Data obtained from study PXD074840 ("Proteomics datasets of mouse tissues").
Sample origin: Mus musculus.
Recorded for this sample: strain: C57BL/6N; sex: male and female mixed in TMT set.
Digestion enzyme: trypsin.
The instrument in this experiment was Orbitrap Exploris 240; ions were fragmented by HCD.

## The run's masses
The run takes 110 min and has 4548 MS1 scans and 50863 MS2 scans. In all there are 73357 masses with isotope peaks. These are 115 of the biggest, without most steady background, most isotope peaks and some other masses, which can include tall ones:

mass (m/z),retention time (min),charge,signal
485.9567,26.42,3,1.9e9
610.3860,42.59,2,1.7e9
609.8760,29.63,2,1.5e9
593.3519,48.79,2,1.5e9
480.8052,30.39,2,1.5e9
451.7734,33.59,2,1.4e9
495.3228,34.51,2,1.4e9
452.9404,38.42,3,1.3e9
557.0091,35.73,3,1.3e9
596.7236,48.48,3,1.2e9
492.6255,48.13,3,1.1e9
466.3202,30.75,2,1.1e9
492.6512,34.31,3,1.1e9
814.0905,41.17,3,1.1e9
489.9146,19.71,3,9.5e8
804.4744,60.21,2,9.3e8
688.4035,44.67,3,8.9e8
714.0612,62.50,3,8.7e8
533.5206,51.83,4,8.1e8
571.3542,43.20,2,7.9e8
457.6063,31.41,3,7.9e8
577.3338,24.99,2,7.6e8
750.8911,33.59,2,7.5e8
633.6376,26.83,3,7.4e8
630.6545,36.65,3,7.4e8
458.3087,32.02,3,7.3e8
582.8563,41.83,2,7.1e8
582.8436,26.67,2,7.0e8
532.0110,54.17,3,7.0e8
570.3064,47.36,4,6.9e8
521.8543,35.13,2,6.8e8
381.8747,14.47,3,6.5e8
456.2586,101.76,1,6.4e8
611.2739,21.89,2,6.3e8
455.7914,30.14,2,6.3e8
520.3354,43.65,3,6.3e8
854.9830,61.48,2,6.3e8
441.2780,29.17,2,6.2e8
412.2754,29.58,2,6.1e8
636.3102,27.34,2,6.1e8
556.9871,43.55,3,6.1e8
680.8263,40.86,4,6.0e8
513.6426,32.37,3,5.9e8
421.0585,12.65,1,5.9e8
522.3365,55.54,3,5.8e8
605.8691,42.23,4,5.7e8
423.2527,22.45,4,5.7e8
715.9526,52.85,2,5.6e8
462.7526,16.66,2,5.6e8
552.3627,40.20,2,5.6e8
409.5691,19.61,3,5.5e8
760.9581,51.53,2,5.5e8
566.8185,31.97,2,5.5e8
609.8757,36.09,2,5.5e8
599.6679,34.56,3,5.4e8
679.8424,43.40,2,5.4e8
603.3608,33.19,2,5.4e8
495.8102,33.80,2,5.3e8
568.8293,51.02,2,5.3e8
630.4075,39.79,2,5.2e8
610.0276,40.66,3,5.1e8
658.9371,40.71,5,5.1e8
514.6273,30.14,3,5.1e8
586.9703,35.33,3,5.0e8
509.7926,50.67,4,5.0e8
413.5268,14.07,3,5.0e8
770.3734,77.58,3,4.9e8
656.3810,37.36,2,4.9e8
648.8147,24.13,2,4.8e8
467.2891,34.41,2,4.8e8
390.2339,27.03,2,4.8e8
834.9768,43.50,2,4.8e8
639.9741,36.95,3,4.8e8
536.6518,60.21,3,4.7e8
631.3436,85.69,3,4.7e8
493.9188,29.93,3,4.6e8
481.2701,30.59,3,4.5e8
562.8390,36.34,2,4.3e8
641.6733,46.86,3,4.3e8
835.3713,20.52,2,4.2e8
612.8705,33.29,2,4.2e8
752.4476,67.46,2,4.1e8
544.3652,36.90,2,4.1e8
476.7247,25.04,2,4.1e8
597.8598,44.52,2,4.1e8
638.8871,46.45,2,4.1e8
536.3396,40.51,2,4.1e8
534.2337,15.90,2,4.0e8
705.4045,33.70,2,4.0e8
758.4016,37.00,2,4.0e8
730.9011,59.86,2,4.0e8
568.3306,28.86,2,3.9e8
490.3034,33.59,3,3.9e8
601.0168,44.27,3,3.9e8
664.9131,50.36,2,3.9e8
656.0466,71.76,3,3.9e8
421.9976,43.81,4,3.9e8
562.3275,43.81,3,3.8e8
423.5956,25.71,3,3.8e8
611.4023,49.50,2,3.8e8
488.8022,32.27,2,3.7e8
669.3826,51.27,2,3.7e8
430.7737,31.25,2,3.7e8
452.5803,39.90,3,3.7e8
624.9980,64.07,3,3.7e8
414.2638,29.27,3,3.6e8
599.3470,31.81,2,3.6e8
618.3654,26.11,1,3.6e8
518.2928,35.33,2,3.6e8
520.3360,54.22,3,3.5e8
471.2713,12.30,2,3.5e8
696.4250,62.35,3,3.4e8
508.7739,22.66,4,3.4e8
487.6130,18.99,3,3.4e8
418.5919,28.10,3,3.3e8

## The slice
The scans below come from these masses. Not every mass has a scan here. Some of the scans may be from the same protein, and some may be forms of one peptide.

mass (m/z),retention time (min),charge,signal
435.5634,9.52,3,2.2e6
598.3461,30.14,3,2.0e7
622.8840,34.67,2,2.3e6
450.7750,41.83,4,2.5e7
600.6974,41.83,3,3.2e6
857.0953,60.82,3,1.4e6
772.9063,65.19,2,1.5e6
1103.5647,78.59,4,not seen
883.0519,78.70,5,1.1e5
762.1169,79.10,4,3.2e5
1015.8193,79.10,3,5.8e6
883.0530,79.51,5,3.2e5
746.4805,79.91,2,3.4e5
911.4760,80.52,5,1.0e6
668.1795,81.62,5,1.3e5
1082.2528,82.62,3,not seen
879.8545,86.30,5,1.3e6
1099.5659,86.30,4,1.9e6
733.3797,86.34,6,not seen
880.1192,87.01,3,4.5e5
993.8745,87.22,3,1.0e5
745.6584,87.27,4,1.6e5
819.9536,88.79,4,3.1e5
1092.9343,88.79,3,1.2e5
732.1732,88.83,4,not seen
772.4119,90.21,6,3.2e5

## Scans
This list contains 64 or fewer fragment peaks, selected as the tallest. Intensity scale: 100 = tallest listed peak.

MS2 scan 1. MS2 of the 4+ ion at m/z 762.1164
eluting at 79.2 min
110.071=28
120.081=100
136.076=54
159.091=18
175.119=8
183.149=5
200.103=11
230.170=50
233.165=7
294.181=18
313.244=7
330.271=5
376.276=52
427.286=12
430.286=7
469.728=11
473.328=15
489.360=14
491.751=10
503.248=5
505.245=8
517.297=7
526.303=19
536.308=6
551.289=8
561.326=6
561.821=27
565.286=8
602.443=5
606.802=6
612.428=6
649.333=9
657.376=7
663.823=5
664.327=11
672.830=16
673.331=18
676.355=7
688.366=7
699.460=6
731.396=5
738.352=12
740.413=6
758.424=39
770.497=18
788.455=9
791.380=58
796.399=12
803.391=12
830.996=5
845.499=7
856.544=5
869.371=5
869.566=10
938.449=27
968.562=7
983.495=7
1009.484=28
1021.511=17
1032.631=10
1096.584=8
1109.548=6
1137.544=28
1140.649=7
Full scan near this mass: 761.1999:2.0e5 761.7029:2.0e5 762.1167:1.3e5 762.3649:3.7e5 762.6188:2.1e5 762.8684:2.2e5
Fragment assignments:
- F immonium, 120.081
- Y immonium, 136.076
- whole tag, 230.170
- H immonium, 110.071
- b9^2 isotope, 673.331
- W immonium, 159.091
- y8, 1021.511
- b9^2, 672.830
- y6, 796.399
- b10^2, 738.352
- b6^2, 491.751
- y5, 649.333
- y1, 175.119
- b7^2, 565.286
- a2, 430.286
- b8-18^2, 606.802
- b9-18^2, 663.823
- b4, 731.396
Best hit: (+229.16)-LDWSHNFTNMLGYTDPQFTELMR
Probability: 90%
Other contenders: none in contention
From: Citrate synthase, mitochondrial (Cs, Q9CZU6)

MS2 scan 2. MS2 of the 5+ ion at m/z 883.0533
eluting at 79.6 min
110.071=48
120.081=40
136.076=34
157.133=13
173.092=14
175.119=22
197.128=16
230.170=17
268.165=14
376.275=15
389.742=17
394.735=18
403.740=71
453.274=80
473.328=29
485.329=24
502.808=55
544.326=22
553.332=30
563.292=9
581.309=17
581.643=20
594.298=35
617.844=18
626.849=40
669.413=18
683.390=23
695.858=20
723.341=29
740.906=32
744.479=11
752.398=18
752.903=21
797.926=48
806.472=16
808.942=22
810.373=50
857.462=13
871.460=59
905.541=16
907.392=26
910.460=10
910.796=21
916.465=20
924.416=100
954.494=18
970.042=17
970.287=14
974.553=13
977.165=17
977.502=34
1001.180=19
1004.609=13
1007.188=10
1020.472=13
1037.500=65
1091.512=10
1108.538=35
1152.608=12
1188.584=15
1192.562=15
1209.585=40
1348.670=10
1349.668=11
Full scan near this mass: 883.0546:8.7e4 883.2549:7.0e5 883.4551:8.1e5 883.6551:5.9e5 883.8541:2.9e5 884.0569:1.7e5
Fragment assignments:
- y8, 924.416
- b7^2, 453.274
- b6^2, 403.740
- y9, 1037.500
- b14^2, 871.460
- b8^2, 502.808
- y7, 810.373
- H immonium, 110.071
- b13^2, 797.926
- y11, 1209.585
- F immonium, 120.081
- b10^2, 626.849
- y5, 594.298
- y10, 1108.538
- b12^2, 740.906
- b9^2, 553.332
- y6, 723.341
- y8-17, 907.392
- b3, 485.329
- b11^2, 683.390
- y1, 175.119
- b9-18^2, 544.326
- b23^3, 916.465
- b6-18^2, 394.735
- b5, 669.413
- b10-18^2, 617.844
- whole tag, 230.170
- b7, 905.541
- b6, 806.472
- y11-17, 1192.562
- internal TA, 173.092
- b8, 1004.609
- y9-17, 1020.472
- b19^2, 1152.608
- y10-17, 1091.512
- internal PTNLH, 563.292
Best hit: (+229.16)-AALPSHVVTM(+15.99)LDNFPTNLHPMSQLSAAITALNSESNFAR
Probability: 99%
Other contenders: none in contention
From: Citrate synthase, mitochondrial (Cs, Q9CZU6)

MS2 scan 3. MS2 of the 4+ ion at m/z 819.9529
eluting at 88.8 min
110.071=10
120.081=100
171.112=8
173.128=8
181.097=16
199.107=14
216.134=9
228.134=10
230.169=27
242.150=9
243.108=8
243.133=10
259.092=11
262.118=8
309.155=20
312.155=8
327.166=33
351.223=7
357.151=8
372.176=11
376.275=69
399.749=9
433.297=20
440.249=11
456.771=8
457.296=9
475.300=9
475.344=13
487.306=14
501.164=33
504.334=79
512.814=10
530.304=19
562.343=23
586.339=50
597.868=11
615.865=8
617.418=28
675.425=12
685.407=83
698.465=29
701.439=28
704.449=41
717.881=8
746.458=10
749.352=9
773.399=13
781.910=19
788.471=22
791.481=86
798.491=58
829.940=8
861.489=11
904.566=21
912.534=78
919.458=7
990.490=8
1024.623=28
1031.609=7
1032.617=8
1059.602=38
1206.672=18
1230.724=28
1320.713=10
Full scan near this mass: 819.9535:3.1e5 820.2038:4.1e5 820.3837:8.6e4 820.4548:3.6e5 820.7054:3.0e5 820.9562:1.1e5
Fragment assignments:
- F immonium, 120.081
- y5, 791.481
- b4, 685.407
- y2, 504.334
- b6, 912.534
- y1, 376.275
- b5, 798.491
- b3, 586.339
- y4, 704.449
- b7, 1059.602
- internal PTQ, 327.166
- y3, 617.418
- y9, 1230.724
- whole tag, 230.169
- y6, 904.566
- internal PTQ-18, 309.155
- b8, 1206.672
- internal PT-18, 181.097
- internal PT, 199.107
- y2-17, 487.306
- internal IEE, 372.176
- internal LPTQ, 440.249
- internal EE, 259.092
- b9, 1320.713
- internal LE, 243.133
- internal LN, 228.134
- internal QI, 242.150
- b2, 457.296
- internal NQ, 243.108
- internal NNQ, 357.151
- internal PT-28, 171.112
- internal NF, 262.118
- y9^2, 615.865
- y7, 1032.617
- a7, 1031.609
Best hit: (+229.16)-NLEVLNFFNNQIEELPTQISSLQK(+229.16)
Probability: 99%
Other contenders: none in contention
From: Ras suppressor protein 1 (Rsu1, Q01730)

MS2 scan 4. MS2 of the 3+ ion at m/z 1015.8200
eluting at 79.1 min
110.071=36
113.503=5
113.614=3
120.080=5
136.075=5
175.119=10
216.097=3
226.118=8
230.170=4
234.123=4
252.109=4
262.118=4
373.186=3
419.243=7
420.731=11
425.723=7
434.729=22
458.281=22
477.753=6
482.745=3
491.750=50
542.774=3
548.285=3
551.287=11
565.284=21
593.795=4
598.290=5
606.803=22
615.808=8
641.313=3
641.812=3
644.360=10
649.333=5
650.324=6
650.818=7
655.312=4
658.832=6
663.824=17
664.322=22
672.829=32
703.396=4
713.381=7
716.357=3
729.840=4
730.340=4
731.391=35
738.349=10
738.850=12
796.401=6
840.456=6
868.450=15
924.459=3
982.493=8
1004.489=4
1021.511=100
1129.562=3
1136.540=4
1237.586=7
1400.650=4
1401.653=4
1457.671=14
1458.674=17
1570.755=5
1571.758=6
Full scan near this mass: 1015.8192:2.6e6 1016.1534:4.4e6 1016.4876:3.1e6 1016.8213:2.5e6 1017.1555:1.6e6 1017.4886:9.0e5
Same neutral mass as scan 1, at another charge and at about the same time. Shared peaks include scan 1's b6^2, b7^2, b9^2, b10^2, y1, y5, y6 and y8.
Fragment assignments:
- y8, 1021.511
- b6^2, 491.750
- H immonium, 110.071
- b4, 731.391
- b9^2, 672.829
- b8-18^2, 606.803
- b9-17^2, 664.322
- b2, 458.281
- b5^2, 434.729
- b7^2, 565.284
- b10-17, 1458.674
- b9-18^2, 663.824
- b5, 868.450
- y12, 1457.671
- b10^2 isotope, 738.850
- y1, 175.119
- b3, 644.360
- b10^2, 738.349
- b6, 982.493
- internal PQ, 226.118
- b8^2, 615.808
- b5-18^2, 425.723
- b4-18, 713.381
- y3, 419.243
- y10, 1237.586
- y6, 796.401
- a5, 840.456
- b11-17, 1571.758
- Y immonium, 136.075
- y13, 1570.755
- y5, 649.333
- F immonium, 120.080
- y8-17, 1004.489
- y11 isotope, 1401.653
- y9, 1136.540
- whole tag, 230.170
- a4, 703.396
- b10-17^2 isotope, 730.340
- b10-17^2, 729.840
- y11, 1400.650
- internal HN, 252.109
- internal NF-28, 234.123
- internal NF, 262.118
- b6-18^2, 482.745
- internal PQFTEL, 716.357
- internal PQF, 373.186
- b7, 1129.562
- internal TN, 216.097
- y7, 924.459
- y4, 548.285
Best hit: (+229.16)-LDWSHNFTNMLGYTDPQFTELMR
Probability: 99%
Other contenders: none in contention
From: Citrate synthase, mitochondrial (Cs, Q9CZU6)

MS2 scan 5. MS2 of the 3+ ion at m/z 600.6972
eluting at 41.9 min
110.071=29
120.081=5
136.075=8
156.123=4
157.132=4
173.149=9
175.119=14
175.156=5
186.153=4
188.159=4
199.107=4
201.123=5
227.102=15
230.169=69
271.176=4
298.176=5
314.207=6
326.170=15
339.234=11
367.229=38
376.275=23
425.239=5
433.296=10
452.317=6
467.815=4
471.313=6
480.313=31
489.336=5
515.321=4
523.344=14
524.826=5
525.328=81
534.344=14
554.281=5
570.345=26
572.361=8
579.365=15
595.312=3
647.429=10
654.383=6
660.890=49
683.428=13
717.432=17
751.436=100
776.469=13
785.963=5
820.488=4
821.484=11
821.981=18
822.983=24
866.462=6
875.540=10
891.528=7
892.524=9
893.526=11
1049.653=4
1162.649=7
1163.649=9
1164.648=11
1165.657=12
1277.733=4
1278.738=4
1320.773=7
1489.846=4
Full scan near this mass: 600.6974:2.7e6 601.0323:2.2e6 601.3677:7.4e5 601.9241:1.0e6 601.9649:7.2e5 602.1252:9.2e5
Fragment assignments:
- y4, 751.436
- b5^2, 525.328
- whole tag, 230.169
- y7^2, 660.890
- b1, 367.229
- b2, 480.313
- H immonium, 110.071
- internal PK(+229.16)D, 570.345
- y1, 376.275
- y8^2, 717.432
- y2, 523.344
- internal LPK(+229.16)D, 683.428
- a1, 339.234
- y7, 1320.773
- y5, 866.462
- a2, 452.317
- y3, 654.383
- F immonium, 120.081
- b5, 1049.653
- b7 isotope, 1278.738
- b4^2, 467.815
- b7, 1277.733
Best hit: (+229.16)-HLPK(+229.16)DPMFK(+229.16)
Probability: 99%
Other contenders: none in contention
From: Citrate synthase, mitochondrial (Cs, Q9CZU6)

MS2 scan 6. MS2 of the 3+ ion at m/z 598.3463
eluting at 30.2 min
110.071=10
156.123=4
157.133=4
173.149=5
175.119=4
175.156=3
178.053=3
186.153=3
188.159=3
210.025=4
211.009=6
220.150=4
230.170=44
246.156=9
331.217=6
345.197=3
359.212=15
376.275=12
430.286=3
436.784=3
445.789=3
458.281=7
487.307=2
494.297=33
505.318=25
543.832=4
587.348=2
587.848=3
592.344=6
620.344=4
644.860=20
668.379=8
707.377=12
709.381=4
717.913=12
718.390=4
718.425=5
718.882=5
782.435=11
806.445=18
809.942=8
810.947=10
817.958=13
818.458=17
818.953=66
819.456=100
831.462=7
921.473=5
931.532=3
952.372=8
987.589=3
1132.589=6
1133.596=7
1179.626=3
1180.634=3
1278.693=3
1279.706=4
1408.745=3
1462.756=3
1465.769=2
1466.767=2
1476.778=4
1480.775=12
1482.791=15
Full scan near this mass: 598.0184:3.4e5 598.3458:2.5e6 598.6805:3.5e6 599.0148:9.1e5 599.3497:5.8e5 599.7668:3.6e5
Fragment assignments:
- whole tag, 230.170
- b5^2, 494.297
- y2, 505.318
- b8^2, 644.860
- y5, 806.445
- b1, 359.212
- y9^2, 717.913
- y4, 707.377
- y1, 376.275
- y8^2, 668.379
- b2, 458.281
- a1, 331.217
- p-18^3, 592.344
- y6, 921.473
- b9^2, 709.381
- b6^2, 543.832
- y3, 620.344
- a2, 430.286
- b7^2 isotope, 587.848
- b5, 987.589
- b4^2, 436.784
- a3, 487.307
- b7^2, 587.348
Best hit: (+229.16)-EVGK(+229.16)DVSDEK(+229.16)
Probability: 99%
Other contenders: none in contention
From: Citrate synthase, mitochondrial (Cs, Q9CZU6)

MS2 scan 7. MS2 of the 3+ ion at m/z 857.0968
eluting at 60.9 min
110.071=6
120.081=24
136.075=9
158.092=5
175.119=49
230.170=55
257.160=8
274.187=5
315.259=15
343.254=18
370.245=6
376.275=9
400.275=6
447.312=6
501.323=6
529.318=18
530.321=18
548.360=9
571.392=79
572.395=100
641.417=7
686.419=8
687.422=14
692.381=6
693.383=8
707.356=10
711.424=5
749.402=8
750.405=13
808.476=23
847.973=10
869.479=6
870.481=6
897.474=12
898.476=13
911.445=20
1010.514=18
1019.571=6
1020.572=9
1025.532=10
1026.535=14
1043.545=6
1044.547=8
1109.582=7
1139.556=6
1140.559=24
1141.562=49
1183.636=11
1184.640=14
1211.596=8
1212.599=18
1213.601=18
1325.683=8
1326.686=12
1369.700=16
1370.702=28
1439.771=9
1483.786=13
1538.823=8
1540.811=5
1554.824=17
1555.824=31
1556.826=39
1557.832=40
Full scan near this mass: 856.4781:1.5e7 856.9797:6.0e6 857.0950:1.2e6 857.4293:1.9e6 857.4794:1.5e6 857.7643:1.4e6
Fragment assignments:
- whole tag, 230.170
- F immonium, 120.081
- y5, 808.476
- b6, 911.445
- b7, 1010.514
- b4, 707.356
- Y immonium, 136.075
- y3, 548.360
- y1, 376.275
- b8, 1109.582
- y2, 447.312
- y4, 711.424
Best hit: (+229.16)-YAQDFGVVEESC(+57.02)FPYTAK(+229.16)
Probability: 90%
Other contenders: none in contention
From: Dipeptidyl peptidase 1 (Ctsc, P97821)

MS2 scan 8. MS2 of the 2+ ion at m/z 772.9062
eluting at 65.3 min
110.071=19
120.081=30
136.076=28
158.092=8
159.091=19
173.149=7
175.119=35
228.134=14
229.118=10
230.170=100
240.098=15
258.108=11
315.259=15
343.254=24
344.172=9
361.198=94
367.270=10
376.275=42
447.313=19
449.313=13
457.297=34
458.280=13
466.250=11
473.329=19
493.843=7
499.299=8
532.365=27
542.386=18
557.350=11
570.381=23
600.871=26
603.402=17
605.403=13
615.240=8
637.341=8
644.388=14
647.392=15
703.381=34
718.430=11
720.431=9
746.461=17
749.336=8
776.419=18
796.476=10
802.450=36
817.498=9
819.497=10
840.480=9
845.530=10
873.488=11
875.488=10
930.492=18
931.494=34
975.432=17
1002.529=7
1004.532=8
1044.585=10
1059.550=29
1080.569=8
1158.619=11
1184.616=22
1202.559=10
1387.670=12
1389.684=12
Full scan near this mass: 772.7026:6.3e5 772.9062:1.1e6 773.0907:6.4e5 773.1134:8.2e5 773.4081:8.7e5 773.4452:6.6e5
Fragment assignments:
- whole tag, 230.170
- y2, 361.198
- y1, 175.119
- b2, 457.297
- b1, 343.254
- b3, 570.381
- b8, 1184.616
- W immonium, 159.091
- a3, 542.386
- y7, 975.432
- a1, 315.259
- y9, 1202.559
- b5, 796.476
- y2-17, 344.172
- y5, 749.336
- internal PESWD, 615.240
- y1-17, 158.092
Best hit: (+229.16)-LNLPESWDWR
Probability: 99%
Other contenders: none in contention
From: Dipeptidyl peptidase 1 (Ctsc, P97821)

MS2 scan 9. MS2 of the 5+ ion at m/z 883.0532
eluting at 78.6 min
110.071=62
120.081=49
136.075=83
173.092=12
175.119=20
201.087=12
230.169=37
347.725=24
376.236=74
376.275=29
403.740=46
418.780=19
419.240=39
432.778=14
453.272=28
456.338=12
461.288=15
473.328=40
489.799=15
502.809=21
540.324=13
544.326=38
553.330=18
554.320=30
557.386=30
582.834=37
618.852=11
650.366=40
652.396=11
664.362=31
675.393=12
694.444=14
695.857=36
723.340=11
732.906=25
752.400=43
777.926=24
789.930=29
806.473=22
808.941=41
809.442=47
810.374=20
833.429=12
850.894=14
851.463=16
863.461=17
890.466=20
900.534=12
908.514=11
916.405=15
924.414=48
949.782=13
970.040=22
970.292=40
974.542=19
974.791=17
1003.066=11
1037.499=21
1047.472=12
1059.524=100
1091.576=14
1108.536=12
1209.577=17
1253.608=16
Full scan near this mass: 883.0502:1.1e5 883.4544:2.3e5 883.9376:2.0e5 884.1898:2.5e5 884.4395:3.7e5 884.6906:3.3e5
The same precursor as scan 2. A modification may sit on another residue here, which would move the fragments between the two sites. Shared peaks include that scan's b9^2, y1, y6, y7, y8, y9, y10 and y11.
Fragment assignments:
- H immonium, 110.071
- F immonium, 120.081
- y8, 924.414
- b6^2, 403.740
- b9-18^2, 544.326
- whole tag, 230.169
- b13^2, 789.930
- b7^2, 453.272
- b12^2, 732.906
- b6, 806.473
- y9, 1037.499
- b8^2, 502.809
- y7, 810.374
- y1, 175.119
- b9^2, 553.330
- b14^2, 863.461
- y11, 1209.577
- b11^2, 675.393
- y10, 1108.536
- y6, 723.340
- b10^2, 618.852
Best hit: (+229.16)-AALPSHVVTMLDNFPTNLHPM(+15.99)SQLSAAITALNSESNFAR
Probability: 90%
Other contenders: none in contention
From: Citrate synthase, mitochondrial (Cs, Q9CZU6)
Probably co-isolated: (+229.16)-LITHGLGGEGYLNFMGNEFGHPEWLDFPR, charge 4, m/z 883.94; its peaks: y3 419.240, b2 456.338, b3 557.386, b4 694.444, y6 833.429, y8 1059.524, y10 1253.608

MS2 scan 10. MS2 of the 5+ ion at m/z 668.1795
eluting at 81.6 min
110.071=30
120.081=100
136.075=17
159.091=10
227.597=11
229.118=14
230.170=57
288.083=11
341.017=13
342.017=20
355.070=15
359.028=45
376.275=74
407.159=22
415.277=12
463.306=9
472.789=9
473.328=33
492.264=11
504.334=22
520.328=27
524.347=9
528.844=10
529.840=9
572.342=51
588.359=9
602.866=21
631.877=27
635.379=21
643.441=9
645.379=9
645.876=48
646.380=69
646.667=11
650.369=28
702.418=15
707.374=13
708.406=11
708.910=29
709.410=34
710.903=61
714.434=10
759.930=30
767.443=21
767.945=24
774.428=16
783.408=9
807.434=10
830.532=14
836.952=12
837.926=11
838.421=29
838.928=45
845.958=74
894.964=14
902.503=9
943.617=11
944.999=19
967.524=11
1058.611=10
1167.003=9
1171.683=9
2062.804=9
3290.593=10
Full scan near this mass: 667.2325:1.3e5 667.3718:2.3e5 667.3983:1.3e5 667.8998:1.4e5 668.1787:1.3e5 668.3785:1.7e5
Fragment assignments:
- F immonium, 120.081
- b12^2, 845.958
- y1, 376.275
- y9^2, 646.380
- y10^2, 710.903
- whole tag, 230.170
- b7^2, 572.342
- b8^2, 645.876
- y2, 473.328
- b10^2, 759.930
- y7-18^2, 520.328
- y11^2 isotope, 767.945
- y11^2, 767.443
- y8^2, 602.866
- b9^2, 702.418
- internal ID, 229.118
- y5^2, 415.277
- b12-18^2, 836.952
- y15^2, 967.524
- internal DGD, 288.083
- b13^2, 902.503
- y6^2, 472.789
Best hit: (+229.16)-K(+229.16)TEPATGFIDGDLIESFLDISRPK(+229.16)
Probability: 99%
Other contenders: none in contention
From: DNA damage-binding protein 1 (Ddb1, Q3U1J4)

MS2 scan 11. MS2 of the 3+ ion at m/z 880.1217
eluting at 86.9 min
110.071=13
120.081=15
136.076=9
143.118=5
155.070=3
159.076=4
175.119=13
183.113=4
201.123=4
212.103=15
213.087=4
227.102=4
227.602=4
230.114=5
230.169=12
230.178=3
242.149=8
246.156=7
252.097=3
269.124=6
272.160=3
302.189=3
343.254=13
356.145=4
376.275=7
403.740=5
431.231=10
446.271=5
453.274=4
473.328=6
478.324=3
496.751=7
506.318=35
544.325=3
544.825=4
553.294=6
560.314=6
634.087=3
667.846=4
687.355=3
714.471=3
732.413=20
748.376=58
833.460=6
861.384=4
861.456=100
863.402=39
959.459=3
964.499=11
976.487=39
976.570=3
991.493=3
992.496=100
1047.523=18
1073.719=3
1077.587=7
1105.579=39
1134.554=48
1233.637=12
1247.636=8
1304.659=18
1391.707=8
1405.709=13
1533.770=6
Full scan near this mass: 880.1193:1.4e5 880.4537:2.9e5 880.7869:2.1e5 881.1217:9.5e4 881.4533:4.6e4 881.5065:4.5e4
Fragment assignments:
- b5, 861.456
- b6, 992.496
- y7, 748.376
- y11, 1134.554
- y9, 976.487
- b7, 1105.579
- y8, 863.402
- b2, 506.318
- b4, 732.413
- y13, 1304.659
- y10, 1047.523
- internal QT-18, 212.103
- y14, 1405.709
- b1, 343.254
- y1, 175.119
- b8, 1233.637
- whole tag, 230.169
- a6, 964.499
- Y immonium, 136.076
- b10, 1391.707
- internal IQ, 242.149
- y12, 1247.636
- y2, 246.156
- a7, 1077.587
- y15, 1533.770
- a5, 833.460
- y5, 560.314
- y4, 446.271
- internal QT, 230.114
- internal TG, 159.076
- internal PEE, 356.145
- internal IS, 201.123
- internal IS-18, 183.113
- internal PE, 227.102
- internal TGI, 272.160
- a2, 478.324
- y9-17, 959.459
Best hit: (+229.16)-IYPEEMIQTGISAIDGMNSIAR
Probability: 99%
Other contenders: none in contention
From: V-type proton ATPase subunit B, brain isoform (Atp6v1b2, P62814)

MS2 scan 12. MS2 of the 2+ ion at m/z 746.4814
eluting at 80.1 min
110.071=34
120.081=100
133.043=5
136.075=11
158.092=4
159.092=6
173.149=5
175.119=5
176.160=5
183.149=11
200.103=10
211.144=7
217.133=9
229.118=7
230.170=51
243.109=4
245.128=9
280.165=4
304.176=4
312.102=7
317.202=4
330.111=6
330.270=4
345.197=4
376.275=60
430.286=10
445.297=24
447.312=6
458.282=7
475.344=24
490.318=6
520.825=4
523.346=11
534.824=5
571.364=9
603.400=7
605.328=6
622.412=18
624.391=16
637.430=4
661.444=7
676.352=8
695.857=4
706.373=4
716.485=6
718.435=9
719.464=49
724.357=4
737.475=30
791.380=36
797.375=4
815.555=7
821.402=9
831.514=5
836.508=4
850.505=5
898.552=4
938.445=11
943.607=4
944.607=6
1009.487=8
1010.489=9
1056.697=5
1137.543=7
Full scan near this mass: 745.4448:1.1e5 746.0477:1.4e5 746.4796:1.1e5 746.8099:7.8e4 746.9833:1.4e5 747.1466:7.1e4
Fragment assignments:
- F immonium, 120.081
- y1, 376.275
- whole tag, 230.170
- p-18^2, 737.475
- a2, 430.286
- b4, 718.435
- b3, 571.364
- b2, 458.282
- y4, 661.444
- y2, 447.312
- b6, 944.607
- b5, 831.514
- b1, 345.197
- a1, 317.202
Best hit: (+229.16)-DLLFILTAK(+229.16)
Probability: 99%
Other contenders: none in contention
From: DNA damage-binding protein 1 (Ddb1, Q3U1J4)

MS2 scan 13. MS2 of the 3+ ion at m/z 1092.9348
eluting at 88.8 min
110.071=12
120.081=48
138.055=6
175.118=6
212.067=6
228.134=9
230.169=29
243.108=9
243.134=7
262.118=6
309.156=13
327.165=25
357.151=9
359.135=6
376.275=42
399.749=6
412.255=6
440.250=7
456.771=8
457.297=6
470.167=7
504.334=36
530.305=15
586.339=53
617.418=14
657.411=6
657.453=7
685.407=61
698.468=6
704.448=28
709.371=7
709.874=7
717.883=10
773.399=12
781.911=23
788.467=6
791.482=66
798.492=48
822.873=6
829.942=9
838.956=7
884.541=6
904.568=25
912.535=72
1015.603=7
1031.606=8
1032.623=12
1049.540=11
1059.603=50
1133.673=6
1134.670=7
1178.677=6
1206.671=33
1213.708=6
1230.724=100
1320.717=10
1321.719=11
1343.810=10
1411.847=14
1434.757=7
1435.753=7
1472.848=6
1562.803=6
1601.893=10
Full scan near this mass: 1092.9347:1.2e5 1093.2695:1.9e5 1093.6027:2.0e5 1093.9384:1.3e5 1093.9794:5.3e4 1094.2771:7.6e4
Same neutral mass as scan 3, at another charge and at about the same time. Recurring here: that scan's y1, y2, y3, y4, y5, y6, y7 and y9.
Fragment assignments:
- y9, 1230.724
- b6, 912.535
- y5, 791.482
- b4, 685.407
- b3, 586.339
- b7, 1059.603
- b5, 798.492
- F immonium, 120.081
- y1, 376.275
- y2, 504.334
- b8, 1206.671
- whole tag, 230.169
- y4, 704.448
- internal PTQ, 327.165
- y6, 904.568
- y3, 617.418
- internal PTQ-18, 309.156
- y7, 1032.623
- b9 isotope, 1321.719
- b9, 1320.717
- y12, 1601.893
- y10, 1343.810
- internal NQ, 243.108
- internal LN, 228.134
- internal NNQ, 357.151
- a7, 1031.606
- internal LPTQ, 440.250
- y8 isotope, 1134.670
- internal LE, 243.134
- b10 isotope, 1435.753
- b10, 1434.757
- y7-17, 1015.603
- y9-17, 1213.708
- y8, 1133.673
- internal NF, 262.118
- b2, 457.297
- b11, 1562.803
- y11, 1472.848
- a8, 1178.677
- a4, 657.411
- a6, 884.541
Best hit: (+229.16)-NLEVLNFFNNQIEELPTQISSLQK(+229.16)
Probability: 99%
Other contenders: none in contention
From: Ras suppressor protein 1 (Rsu1, Q01730)

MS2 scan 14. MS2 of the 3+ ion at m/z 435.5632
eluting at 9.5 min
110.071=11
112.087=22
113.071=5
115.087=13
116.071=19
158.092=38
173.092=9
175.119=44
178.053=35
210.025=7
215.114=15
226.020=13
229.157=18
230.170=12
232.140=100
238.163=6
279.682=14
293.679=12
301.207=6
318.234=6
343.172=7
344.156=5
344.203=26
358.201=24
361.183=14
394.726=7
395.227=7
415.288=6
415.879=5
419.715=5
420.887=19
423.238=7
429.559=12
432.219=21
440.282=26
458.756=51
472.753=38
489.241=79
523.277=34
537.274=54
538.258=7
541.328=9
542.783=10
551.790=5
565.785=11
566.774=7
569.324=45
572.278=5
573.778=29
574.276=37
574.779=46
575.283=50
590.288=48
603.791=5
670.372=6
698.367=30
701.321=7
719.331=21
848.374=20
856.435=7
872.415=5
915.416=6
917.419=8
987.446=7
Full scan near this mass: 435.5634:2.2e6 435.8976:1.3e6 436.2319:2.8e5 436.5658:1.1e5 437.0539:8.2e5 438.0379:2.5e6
Fragment assignments:
- y2, 232.140
- y5, 489.241
- b8^2, 537.274
- y6, 590.288
- b3-17, 569.324
- y1, 175.119
- y1-17, 158.092
- b7^2, 472.753
- b4-17, 698.367
- b2-17, 440.282
- b4^2, 358.201
- R-17 immonium, 112.087
- y4, 432.219
- y7, 719.331
- y8, 848.374
- b2^2, 229.157
- y2-17, 215.114
- y3, 361.183
- b3^2, 293.679
- p-18^3, 429.559
- whole tag, 230.170
- b9^2, 565.785
- y9-17, 987.446
- y3-18, 343.172
- b6-17, 856.435
- y7-18, 701.321
- b1, 301.207
- y6-18, 572.278
- y3-17, 344.156
Best hit: (+229.16)-AREETGAEGR
Probability: 99%
Other contenders: none in contention
From: Acetyl-coenzyme A synthetase, cytoplasmic (Acss2, Q9QXG4)

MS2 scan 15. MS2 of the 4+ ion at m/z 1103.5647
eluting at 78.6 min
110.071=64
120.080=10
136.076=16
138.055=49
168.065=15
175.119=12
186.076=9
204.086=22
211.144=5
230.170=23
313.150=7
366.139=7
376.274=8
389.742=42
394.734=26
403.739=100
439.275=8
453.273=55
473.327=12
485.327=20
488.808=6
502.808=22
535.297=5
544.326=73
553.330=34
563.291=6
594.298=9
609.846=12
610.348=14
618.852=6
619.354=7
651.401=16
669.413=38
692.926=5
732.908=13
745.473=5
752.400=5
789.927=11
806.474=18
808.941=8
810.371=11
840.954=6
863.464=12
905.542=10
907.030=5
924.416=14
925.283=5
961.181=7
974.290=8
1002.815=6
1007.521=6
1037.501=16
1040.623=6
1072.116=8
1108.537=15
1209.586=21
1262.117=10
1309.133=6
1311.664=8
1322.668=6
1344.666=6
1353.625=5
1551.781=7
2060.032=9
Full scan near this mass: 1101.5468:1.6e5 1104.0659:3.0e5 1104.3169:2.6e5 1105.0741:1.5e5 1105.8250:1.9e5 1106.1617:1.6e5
Same neutral mass as scan 9, in a different charge state and at about the same time. Recurring here: scan 9's b13^2, b14^2, y1, y7, y8, y9, y10 and y11.
Fragment assignments:
- b6^2, 403.739
- b9-18^2, 544.326
- H immonium, 110.071
- b7^2, 453.273
- b5, 669.413
- b9^2, 553.330
- b6-18^2, 394.734
- whole tag, 230.170
- b8^2, 502.808
- y11, 1209.586
- b3, 485.327
- b6, 806.474
- b5-18, 651.401
- y9, 1037.501
- y10, 1108.537
- b10-18^2 isotope, 610.348
- y8, 924.416
- b12^2, 732.908
- b10-18^2, 609.846
- y1, 175.119
- b14^2, 863.464
- b13^2, 789.927
- y7, 810.371
- F immonium, 120.080
- b7, 905.542
- y20-64, 2060.032
- y5, 594.298
- internal PTN, 313.150
- b10^2 isotope, 619.354
- y15, 1551.781
- y12, 1322.668
- internal PTNLH, 563.291
- b10^2, 618.852
- internal LP, 211.144
Best hit: (+229.16)-AALPSHVVTMLDNFPTNLHPM(+15.99)SQLSAAITALNSESNFAR
Probability: 98%
Other contenders: none in contention
From: Citrate synthase, mitochondrial (Cs, Q9CZU6)

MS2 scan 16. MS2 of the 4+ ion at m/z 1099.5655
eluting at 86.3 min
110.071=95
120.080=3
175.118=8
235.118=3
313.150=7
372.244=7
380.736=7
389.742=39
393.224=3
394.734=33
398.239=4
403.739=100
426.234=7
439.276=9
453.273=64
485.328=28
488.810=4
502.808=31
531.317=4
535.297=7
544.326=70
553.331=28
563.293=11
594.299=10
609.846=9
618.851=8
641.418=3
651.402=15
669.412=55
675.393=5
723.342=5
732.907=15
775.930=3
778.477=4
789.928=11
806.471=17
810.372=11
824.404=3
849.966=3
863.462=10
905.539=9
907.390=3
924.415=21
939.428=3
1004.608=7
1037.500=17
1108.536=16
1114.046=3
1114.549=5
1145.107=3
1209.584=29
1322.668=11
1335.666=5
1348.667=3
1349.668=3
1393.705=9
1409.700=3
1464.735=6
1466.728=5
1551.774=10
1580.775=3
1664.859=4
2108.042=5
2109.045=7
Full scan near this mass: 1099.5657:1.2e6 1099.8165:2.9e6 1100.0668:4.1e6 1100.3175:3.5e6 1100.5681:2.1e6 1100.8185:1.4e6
Relative to scan 9, this peptide measures about 16.00 Da lighter. Recurring here: that scan's b14^2, y1, y6, y7, y8, y9, y10 and y11.
Fragment assignments:
- b6^2, 403.739
- H immonium, 110.071
- b9-18^2, 544.326
- b7^2, 453.273
- b5, 669.412
- b6-18^2, 394.734
- b8^2, 502.808
- y11, 1209.584
- b3, 485.328
- b9^2, 553.331
- y8, 924.415
- y9, 1037.500
- b6, 806.471
- y10, 1108.536
- b5-18, 651.402
- b12^2, 732.907
- b13^2, 789.928
- internal PTNLH, 563.293
- y12, 1322.668
- y7, 810.372
- y5, 594.299
- y15, 1551.774
- b14^2, 863.462
- b10-18^2, 609.846
- b7, 905.539
- y13, 1393.705
- y1, 175.118
- b10^2, 618.851
- internal PTNL, 426.234
- b8, 1004.608
- y20 isotope, 2109.045
- b2, 372.244
- internal PTN, 313.150
- y14, 1464.735
- y25^2, 1335.666
- b11^2, 675.393
- y20, 2108.042
- y21-17^2, 1114.549
- y6, 723.342
- a6, 778.477
- y16, 1664.859
- a5, 641.418
- y8-17, 907.390
- internal HP, 235.118
- y3, 393.224
- y21-18^2, 1114.046
- F immonium, 120.080
Best hit: (+229.16)-AALPSHVVTMLDNFPTNLHPMSQLSAAITALNSESNFAR
Probability: 99%
Other contenders: none in contention
From: Citrate synthase, mitochondrial (Cs, Q9CZU6)

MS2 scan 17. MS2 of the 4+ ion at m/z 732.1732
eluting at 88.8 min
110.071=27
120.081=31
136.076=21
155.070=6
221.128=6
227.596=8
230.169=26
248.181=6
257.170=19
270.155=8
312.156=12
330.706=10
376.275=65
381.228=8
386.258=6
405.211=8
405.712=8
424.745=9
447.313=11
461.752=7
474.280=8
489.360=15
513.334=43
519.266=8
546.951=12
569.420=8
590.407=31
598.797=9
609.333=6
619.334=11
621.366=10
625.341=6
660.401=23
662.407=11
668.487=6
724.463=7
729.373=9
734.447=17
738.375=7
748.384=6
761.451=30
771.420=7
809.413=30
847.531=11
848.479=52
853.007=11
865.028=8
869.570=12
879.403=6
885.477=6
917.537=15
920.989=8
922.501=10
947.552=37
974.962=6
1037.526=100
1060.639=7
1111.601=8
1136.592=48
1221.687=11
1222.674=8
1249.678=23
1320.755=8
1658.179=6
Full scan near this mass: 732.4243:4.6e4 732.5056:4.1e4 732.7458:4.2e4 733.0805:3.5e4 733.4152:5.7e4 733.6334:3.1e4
Fragment assignments:
- y1, 376.275
- y3, 590.407
- F immonium, 120.081
- whole tag, 230.169
- b4, 734.447
- y2, 489.360
- b5, 847.531
- b10^2, 853.007
- b3, 621.366
Best hit: (+229.16)-LFMLLLEK(+229.16)EEQMDGTVTLK(+229.16)
Probability: 90%
Other contenders: none in contention
From: DNA damage-binding protein 1 (Ddb1, Q3U1J4)

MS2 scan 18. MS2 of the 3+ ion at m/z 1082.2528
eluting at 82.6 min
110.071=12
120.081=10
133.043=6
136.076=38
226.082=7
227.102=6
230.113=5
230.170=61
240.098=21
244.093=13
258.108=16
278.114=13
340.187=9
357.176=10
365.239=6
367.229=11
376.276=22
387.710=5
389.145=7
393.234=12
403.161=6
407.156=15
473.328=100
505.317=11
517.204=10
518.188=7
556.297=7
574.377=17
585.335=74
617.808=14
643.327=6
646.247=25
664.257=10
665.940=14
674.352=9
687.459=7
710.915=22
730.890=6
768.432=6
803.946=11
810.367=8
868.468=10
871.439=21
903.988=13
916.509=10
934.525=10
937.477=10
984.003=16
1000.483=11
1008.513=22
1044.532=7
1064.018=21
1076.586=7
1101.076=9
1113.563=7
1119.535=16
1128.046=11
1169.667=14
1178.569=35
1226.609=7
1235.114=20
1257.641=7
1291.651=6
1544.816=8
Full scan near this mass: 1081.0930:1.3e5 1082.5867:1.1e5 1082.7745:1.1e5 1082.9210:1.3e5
Fragment assignments:
- whole tag, 230.170
- Y immonium, 136.076
- b5, 871.439
- y7^2, 665.940
- b1, 393.234
- b6, 1000.483
- y2, 505.317
- b2, 556.297
- b7, 1113.563
- b18^2, 1257.641
- p-17^3, 1076.586
- b3, 643.327
- a1, 365.239
Best hit: (+229.16)-YYSLDELSQGGVEEDLK(+229.16)ELLK(+229.16)E
Probability: 90%
Other contenders: none in contention
From: Serine/threonine-protein phosphatase CPPED1 (Cpped1, Q8BFS6)

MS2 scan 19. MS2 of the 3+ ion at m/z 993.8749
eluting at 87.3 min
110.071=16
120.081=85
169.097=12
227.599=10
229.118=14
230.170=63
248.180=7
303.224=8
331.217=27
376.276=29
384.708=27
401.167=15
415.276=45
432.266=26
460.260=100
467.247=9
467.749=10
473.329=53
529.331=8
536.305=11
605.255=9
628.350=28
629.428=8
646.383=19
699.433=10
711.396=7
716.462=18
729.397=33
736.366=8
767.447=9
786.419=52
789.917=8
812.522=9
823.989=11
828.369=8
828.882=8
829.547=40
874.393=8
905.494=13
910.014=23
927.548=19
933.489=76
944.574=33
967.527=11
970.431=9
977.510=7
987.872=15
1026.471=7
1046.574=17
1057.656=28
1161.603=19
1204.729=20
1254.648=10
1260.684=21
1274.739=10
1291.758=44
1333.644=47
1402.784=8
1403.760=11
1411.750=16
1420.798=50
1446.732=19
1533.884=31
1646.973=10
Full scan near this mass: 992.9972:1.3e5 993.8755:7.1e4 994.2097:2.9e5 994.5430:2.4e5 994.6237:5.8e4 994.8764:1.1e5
Against scan 10, the neutral mass is about 357.26 Da lighter. The peaks in common include scan 10's y1, y2, y5^2, y9^2, y11^2 and y15^2.
Fragment assignments:
- b2, 460.260
- F immonium, 120.081
- b7, 933.489
- whole tag, 230.170
- y2, 473.329
- b6, 786.419
- y10, 1420.798
- b11, 1333.644
- y5^2, 415.276
- y9, 1291.758
- y5, 829.547
- y6, 944.574
- b5, 729.397
- y11, 1533.884
- y1, 376.276
- b4, 628.350
- y7, 1057.656
- b1, 331.217
- a2, 432.266
- y14^2, 910.014
- y21^2, 1260.684
- y8, 1204.729
- y6-17, 927.548
- y9^2, 646.383
- b12, 1446.732
- b9, 1161.603
- y4, 716.462
- b8, 1046.574
- internal IDGD, 401.167
- p-18^3, 987.872
- internal ID, 229.118
- a7, 905.494
- internal PA, 169.097
- y12^2, 823.989
- y15^2, 967.527
- y4-17, 699.433
- y12, 1646.973
- y9-17, 1274.739
- y5-17, 812.522
- y11^2, 767.447
- y7^2, 529.331
- a1, 303.224
- y3, 629.428
- y10-18, 1402.784
Best hit: (+229.16)-TEPATGFIDGDLIESFLDISRPK(+229.16)
Probability: 99%
Other contenders: none in contention
From: DNA damage-binding protein 1 (Ddb1, Q3U1J4)

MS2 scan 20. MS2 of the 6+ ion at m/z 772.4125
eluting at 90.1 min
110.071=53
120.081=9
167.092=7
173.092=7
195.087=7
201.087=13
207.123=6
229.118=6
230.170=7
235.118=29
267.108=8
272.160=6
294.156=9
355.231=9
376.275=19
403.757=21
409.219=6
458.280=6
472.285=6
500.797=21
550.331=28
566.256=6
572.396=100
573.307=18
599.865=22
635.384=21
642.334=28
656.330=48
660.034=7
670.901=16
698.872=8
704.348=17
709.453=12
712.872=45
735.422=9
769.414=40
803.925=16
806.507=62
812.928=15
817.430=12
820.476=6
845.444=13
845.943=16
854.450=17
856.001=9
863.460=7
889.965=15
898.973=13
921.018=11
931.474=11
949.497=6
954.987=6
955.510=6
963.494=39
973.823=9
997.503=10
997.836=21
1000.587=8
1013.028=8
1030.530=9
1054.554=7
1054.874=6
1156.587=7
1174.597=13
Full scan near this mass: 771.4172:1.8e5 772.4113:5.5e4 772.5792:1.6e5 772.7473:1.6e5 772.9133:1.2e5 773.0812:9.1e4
Fragment assignments:
- y3, 572.396
- y5, 806.507
- H immonium, 110.071
- b10^2, 656.330
- b11^2, 712.872
- b12^2, 769.414
- b16^2, 963.494
- internal HP, 235.118
- y8^2, 550.331
- y9^2, 599.865
- y10^2, 635.384
- y7^2, 500.797
- b26^3 isotope, 997.836
- y5^2, 403.757
- y1, 376.275
- b3, 573.307
- b14-18^2, 854.450
- b4, 704.348
- y11^2, 670.901
- b13-18^2, 803.925
- b13^2, 812.928
- b15-18^2, 889.965
- b9, 1174.597
- internal AE, 201.087
- b15^2, 898.973
- y4, 709.453
- b5, 817.430
- b6, 931.474
- b26^3, 997.503
- y4^2, 355.231
- y12^2, 735.422
- y15^2, 856.001
- internal VGH, 294.156
- b25^3, 973.823
- b17^2, 1013.028
- y7, 1000.587
- internal EH, 267.108
- internal GH, 195.087
- b20^2, 1156.587
- whole tag, 230.170
- b14^2, 863.460
- internal TA, 173.092
- internal GH-28, 167.092
- y6^2, 472.285
- internal EV, 229.118
- internal HP-28, 207.123
- y14^2, 820.476
- b2, 458.280
- internal SAL, 272.160
- b16-17^2, 954.987
Best hit: (+229.16)-IDDMLNVSGHLLSTAEVESALVEHEAVAEAAVVGHPHPVK(+229.16)
Probability: 99%
Other contenders: none in contention
From: Acetyl-coenzyme A synthetase, cytoplasmic (Acss2, Q9QXG4)

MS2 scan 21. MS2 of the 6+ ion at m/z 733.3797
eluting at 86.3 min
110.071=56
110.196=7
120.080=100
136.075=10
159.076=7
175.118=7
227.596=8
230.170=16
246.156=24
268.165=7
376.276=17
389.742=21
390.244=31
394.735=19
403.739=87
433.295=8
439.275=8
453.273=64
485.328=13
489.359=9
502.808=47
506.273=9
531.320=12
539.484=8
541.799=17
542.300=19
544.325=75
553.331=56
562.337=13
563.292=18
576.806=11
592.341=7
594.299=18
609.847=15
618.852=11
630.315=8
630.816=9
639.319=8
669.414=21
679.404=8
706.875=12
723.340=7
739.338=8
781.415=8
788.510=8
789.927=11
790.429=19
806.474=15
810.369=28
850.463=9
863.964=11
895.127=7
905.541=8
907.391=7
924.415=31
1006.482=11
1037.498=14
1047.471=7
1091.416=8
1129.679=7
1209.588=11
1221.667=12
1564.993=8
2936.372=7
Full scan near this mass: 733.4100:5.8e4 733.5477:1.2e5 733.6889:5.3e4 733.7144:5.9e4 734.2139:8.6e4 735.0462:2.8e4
Same neutral mass as scan 16, at another charge and at about the same time. Recurring here: scan 16's b13^2, y1, y5, y6, y7, y8, y9 and y11.
Fragment assignments:
- F immonium, 120.080
- b6^2, 403.739
- b9-18^2, 544.325
- b7^2, 453.273
- H immonium, 110.071
- b9^2, 553.331
- b8^2, 502.808
- y8, 924.415
- y7, 810.369
- y2, 246.156
- b5, 669.414
- b6-18^2, 394.735
- b13^2 isotope, 790.429
- y5, 594.299
- internal PTNLH, 563.292
- whole tag, 230.170
- b10-18^2, 609.847
- b6, 806.474
- y9, 1037.498
- b3, 485.328
- y11, 1209.588
- b13^2, 789.927
- b10^2, 618.852
- b7, 905.541
- b13-17^2, 781.415
- y6, 723.340
- y8-17, 907.391
- y1, 175.118
- internal SA, 159.076
Best hit: (+229.16)-AALPSHVVTMLDNFPTNLHPMSQLSAAITALNSESNFAR
Probability: 90%
Other contenders: none in contention
From: Citrate synthase, mitochondrial (Cs, Q9CZU6)

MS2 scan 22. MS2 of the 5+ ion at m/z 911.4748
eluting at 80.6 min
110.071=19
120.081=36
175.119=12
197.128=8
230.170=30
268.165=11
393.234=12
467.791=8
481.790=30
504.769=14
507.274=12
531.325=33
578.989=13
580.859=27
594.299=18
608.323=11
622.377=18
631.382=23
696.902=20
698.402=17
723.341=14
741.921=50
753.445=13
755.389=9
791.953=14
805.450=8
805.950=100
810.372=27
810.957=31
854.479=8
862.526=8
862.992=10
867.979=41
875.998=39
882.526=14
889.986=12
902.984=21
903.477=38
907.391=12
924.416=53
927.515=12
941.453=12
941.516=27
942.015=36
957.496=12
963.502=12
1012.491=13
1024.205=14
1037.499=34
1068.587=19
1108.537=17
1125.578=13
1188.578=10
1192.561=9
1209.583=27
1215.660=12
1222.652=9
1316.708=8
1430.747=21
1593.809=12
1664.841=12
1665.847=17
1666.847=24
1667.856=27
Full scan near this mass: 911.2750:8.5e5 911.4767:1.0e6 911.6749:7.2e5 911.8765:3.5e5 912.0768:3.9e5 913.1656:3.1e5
Fragment assignments:
- y8, 924.416
- b14^2, 867.979
- b15^2 isotope, 942.015
- F immonium, 120.081
- y9, 1037.499
- b8^2, 531.325
- b13^2, 810.957
- b7^2, 481.790
- whole tag, 230.170
- y11, 1209.583
- b15^2, 941.516
- b9^2, 580.859
- y7, 810.372
- b10^2, 631.382
- b11^2, 696.902
- H immonium, 110.071
- b10-18^2, 622.377
- y5, 594.299
- y10, 1108.537
- y6, 723.341
- b12^2, 753.445
- b14^3, 578.989
- y1, 175.119
- y8-17, 907.391
- b20^2, 1222.652
- y11-17, 1192.561
Best hit: (+229.16)-RAALPSHVVTMLDNFPTNLHPMSQLSAAITALNSESNFAR picked at isotope +2
Probability: 95%
Other contenders: none in contention
From: Citrate synthase, mitochondrial (Cs, Q9CZU6)

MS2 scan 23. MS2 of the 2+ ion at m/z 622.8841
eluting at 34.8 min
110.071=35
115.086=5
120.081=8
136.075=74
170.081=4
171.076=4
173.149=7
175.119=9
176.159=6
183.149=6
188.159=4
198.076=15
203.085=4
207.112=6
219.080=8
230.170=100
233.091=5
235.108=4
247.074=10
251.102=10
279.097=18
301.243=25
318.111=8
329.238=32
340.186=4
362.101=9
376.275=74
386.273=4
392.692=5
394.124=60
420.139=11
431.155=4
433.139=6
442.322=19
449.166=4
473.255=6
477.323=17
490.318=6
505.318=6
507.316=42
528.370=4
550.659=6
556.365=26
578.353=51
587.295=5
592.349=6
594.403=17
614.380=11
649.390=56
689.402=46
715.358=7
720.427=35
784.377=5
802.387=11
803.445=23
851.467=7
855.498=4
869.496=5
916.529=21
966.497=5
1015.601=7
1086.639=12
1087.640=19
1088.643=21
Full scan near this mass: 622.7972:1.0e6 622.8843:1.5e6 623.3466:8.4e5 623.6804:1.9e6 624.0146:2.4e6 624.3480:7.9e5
Fragment assignments:
- whole tag, 230.170
- y1, 376.275
- y4, 689.402
- b1, 329.238
- b3, 556.365
- a1, 301.243
- y5, 803.445
- y6, 916.529
- b2, 442.322
- y2, 505.318
- y3, 592.349
- b6, 869.496
- a3, 528.370
Best hit: (+229.16)-VINPSEK(+229.16)
Probability: 99%
Other contenders: none in contention
From: Serine protease inhibitor A3B (Serpina3b, Q8BYY9)

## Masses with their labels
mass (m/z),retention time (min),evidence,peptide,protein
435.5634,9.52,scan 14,(+229.16)-AREETGAEGR,Acss2
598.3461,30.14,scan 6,(+229.16)-EVGK(+229.16)DVSDEK(+229.16),Cs
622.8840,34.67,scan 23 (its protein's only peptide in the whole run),(+229.16)-VINPSEK(+229.16),Serpina3b (rests on one peptide)
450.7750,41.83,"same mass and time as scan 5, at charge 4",(+229.16)-HLPK(+229.16)DPMFK(+229.16),Cs
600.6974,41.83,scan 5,(+229.16)-HLPK(+229.16)DPMFK(+229.16),Cs
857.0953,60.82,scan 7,(+229.16)-YAQDFGVVEESC(+57.02)FPYTAK(+229.16),Ctsc
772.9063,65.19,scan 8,(+229.16)-LNLPESWDWR,Ctsc
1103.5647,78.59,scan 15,(+229.16)-AALPSHVVTMLDNFPTNLHPM(+15.99)SQLSAAITALNSESNFAR,Cs
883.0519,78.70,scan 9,(+229.16)-AALPSHVVTMLDNFPTNLHPM(+15.99)SQLSAAITALNSESNFAR,Cs
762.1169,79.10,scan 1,(+229.16)-LDWSHNFTNMLGYTDPQFTELMR,Cs
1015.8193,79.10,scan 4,(+229.16)-LDWSHNFTNMLGYTDPQFTELMR,Cs
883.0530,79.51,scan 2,(+229.16)-AALPSHVVTM(+15.99)LDNFPTNLHPMSQLSAAITALNSESNFAR,Cs
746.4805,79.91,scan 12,(+229.16)-DLLFILTAK(+229.16),Ddb1
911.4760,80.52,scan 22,(+229.16)-RAALPSHVVTMLDNFPTNLHPMSQLSAAITALNSESNFAR picked at isotope +2,Cs
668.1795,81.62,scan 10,(+229.16)-K(+229.16)TEPATGFIDGDLIESFLDISRPK(+229.16),Ddb1
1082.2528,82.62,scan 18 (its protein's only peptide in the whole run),(+229.16)-YYSLDELSQGGVEEDLK(+229.16)ELLK(+229.16)E,Cpped1 (rests on one peptide)
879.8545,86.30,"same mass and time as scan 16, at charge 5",(+229.16)-AALPSHVVTMLDNFPTNLHPMSQLSAAITALNSESNFAR,Cs
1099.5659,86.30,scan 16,(+229.16)-AALPSHVVTMLDNFPTNLHPMSQLSAAITALNSESNFAR,Cs
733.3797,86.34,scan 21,(+229.16)-AALPSHVVTMLDNFPTNLHPMSQLSAAITALNSESNFAR,Cs
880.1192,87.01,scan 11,(+229.16)-IYPEEMIQTGISAIDGMNSIAR,Atp6v1b2
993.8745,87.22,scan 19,(+229.16)-TEPATGFIDGDLIESFLDISRPK(+229.16),Ddb1
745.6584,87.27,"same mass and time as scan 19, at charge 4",(+229.16)-TEPATGFIDGDLIESFLDISRPK(+229.16),Ddb1
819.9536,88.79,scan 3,(+229.16)-NLEVLNFFNNQIEELPTQISSLQK(+229.16),Rsu1
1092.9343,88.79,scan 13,(+229.16)-NLEVLNFFNNQIEELPTQISSLQK(+229.16),Rsu1
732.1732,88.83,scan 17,(+229.16)-LFMLLLEK(+229.16)EEQMDGTVTLK(+229.16),Ddb1
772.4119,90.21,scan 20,(+229.16)-IDDMLNVSGHLLSTAEVESALVEHEAVAEAAVVGHPHPVK(+229.16),Acss2

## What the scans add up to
- Scans 1, 2, 4, 5, 6, 9, 15, 16, 21 and 22: 5 peptides of Citrate synthase, mitochondrial (Cs, Q9CZU6). These scans cover residues 144-183, 234-256, 318-327 and 367-375 of its 464 residues.
- Scans 7 and 8: 2 peptides of Dipeptidyl peptidase 1 (Ctsc, P97821). These scans cover residues 228-237 and 309-326 of its 462 residues.
- Scans 10, 12, 17 and 19: 4 peptides of DNA damage-binding protein 1 (Ddb1, Q3U1J4). These scans cover residues 75-83, 280-298 and 1081-1104 of its 1140 residues.
- Scans 14 and 20: 2 peptides of Acetyl-coenzyme A synthetase, cytoplasmic (Acss2, Q9QXG4). These scans cover residues 16-25 and 568-607 of its 701 residues.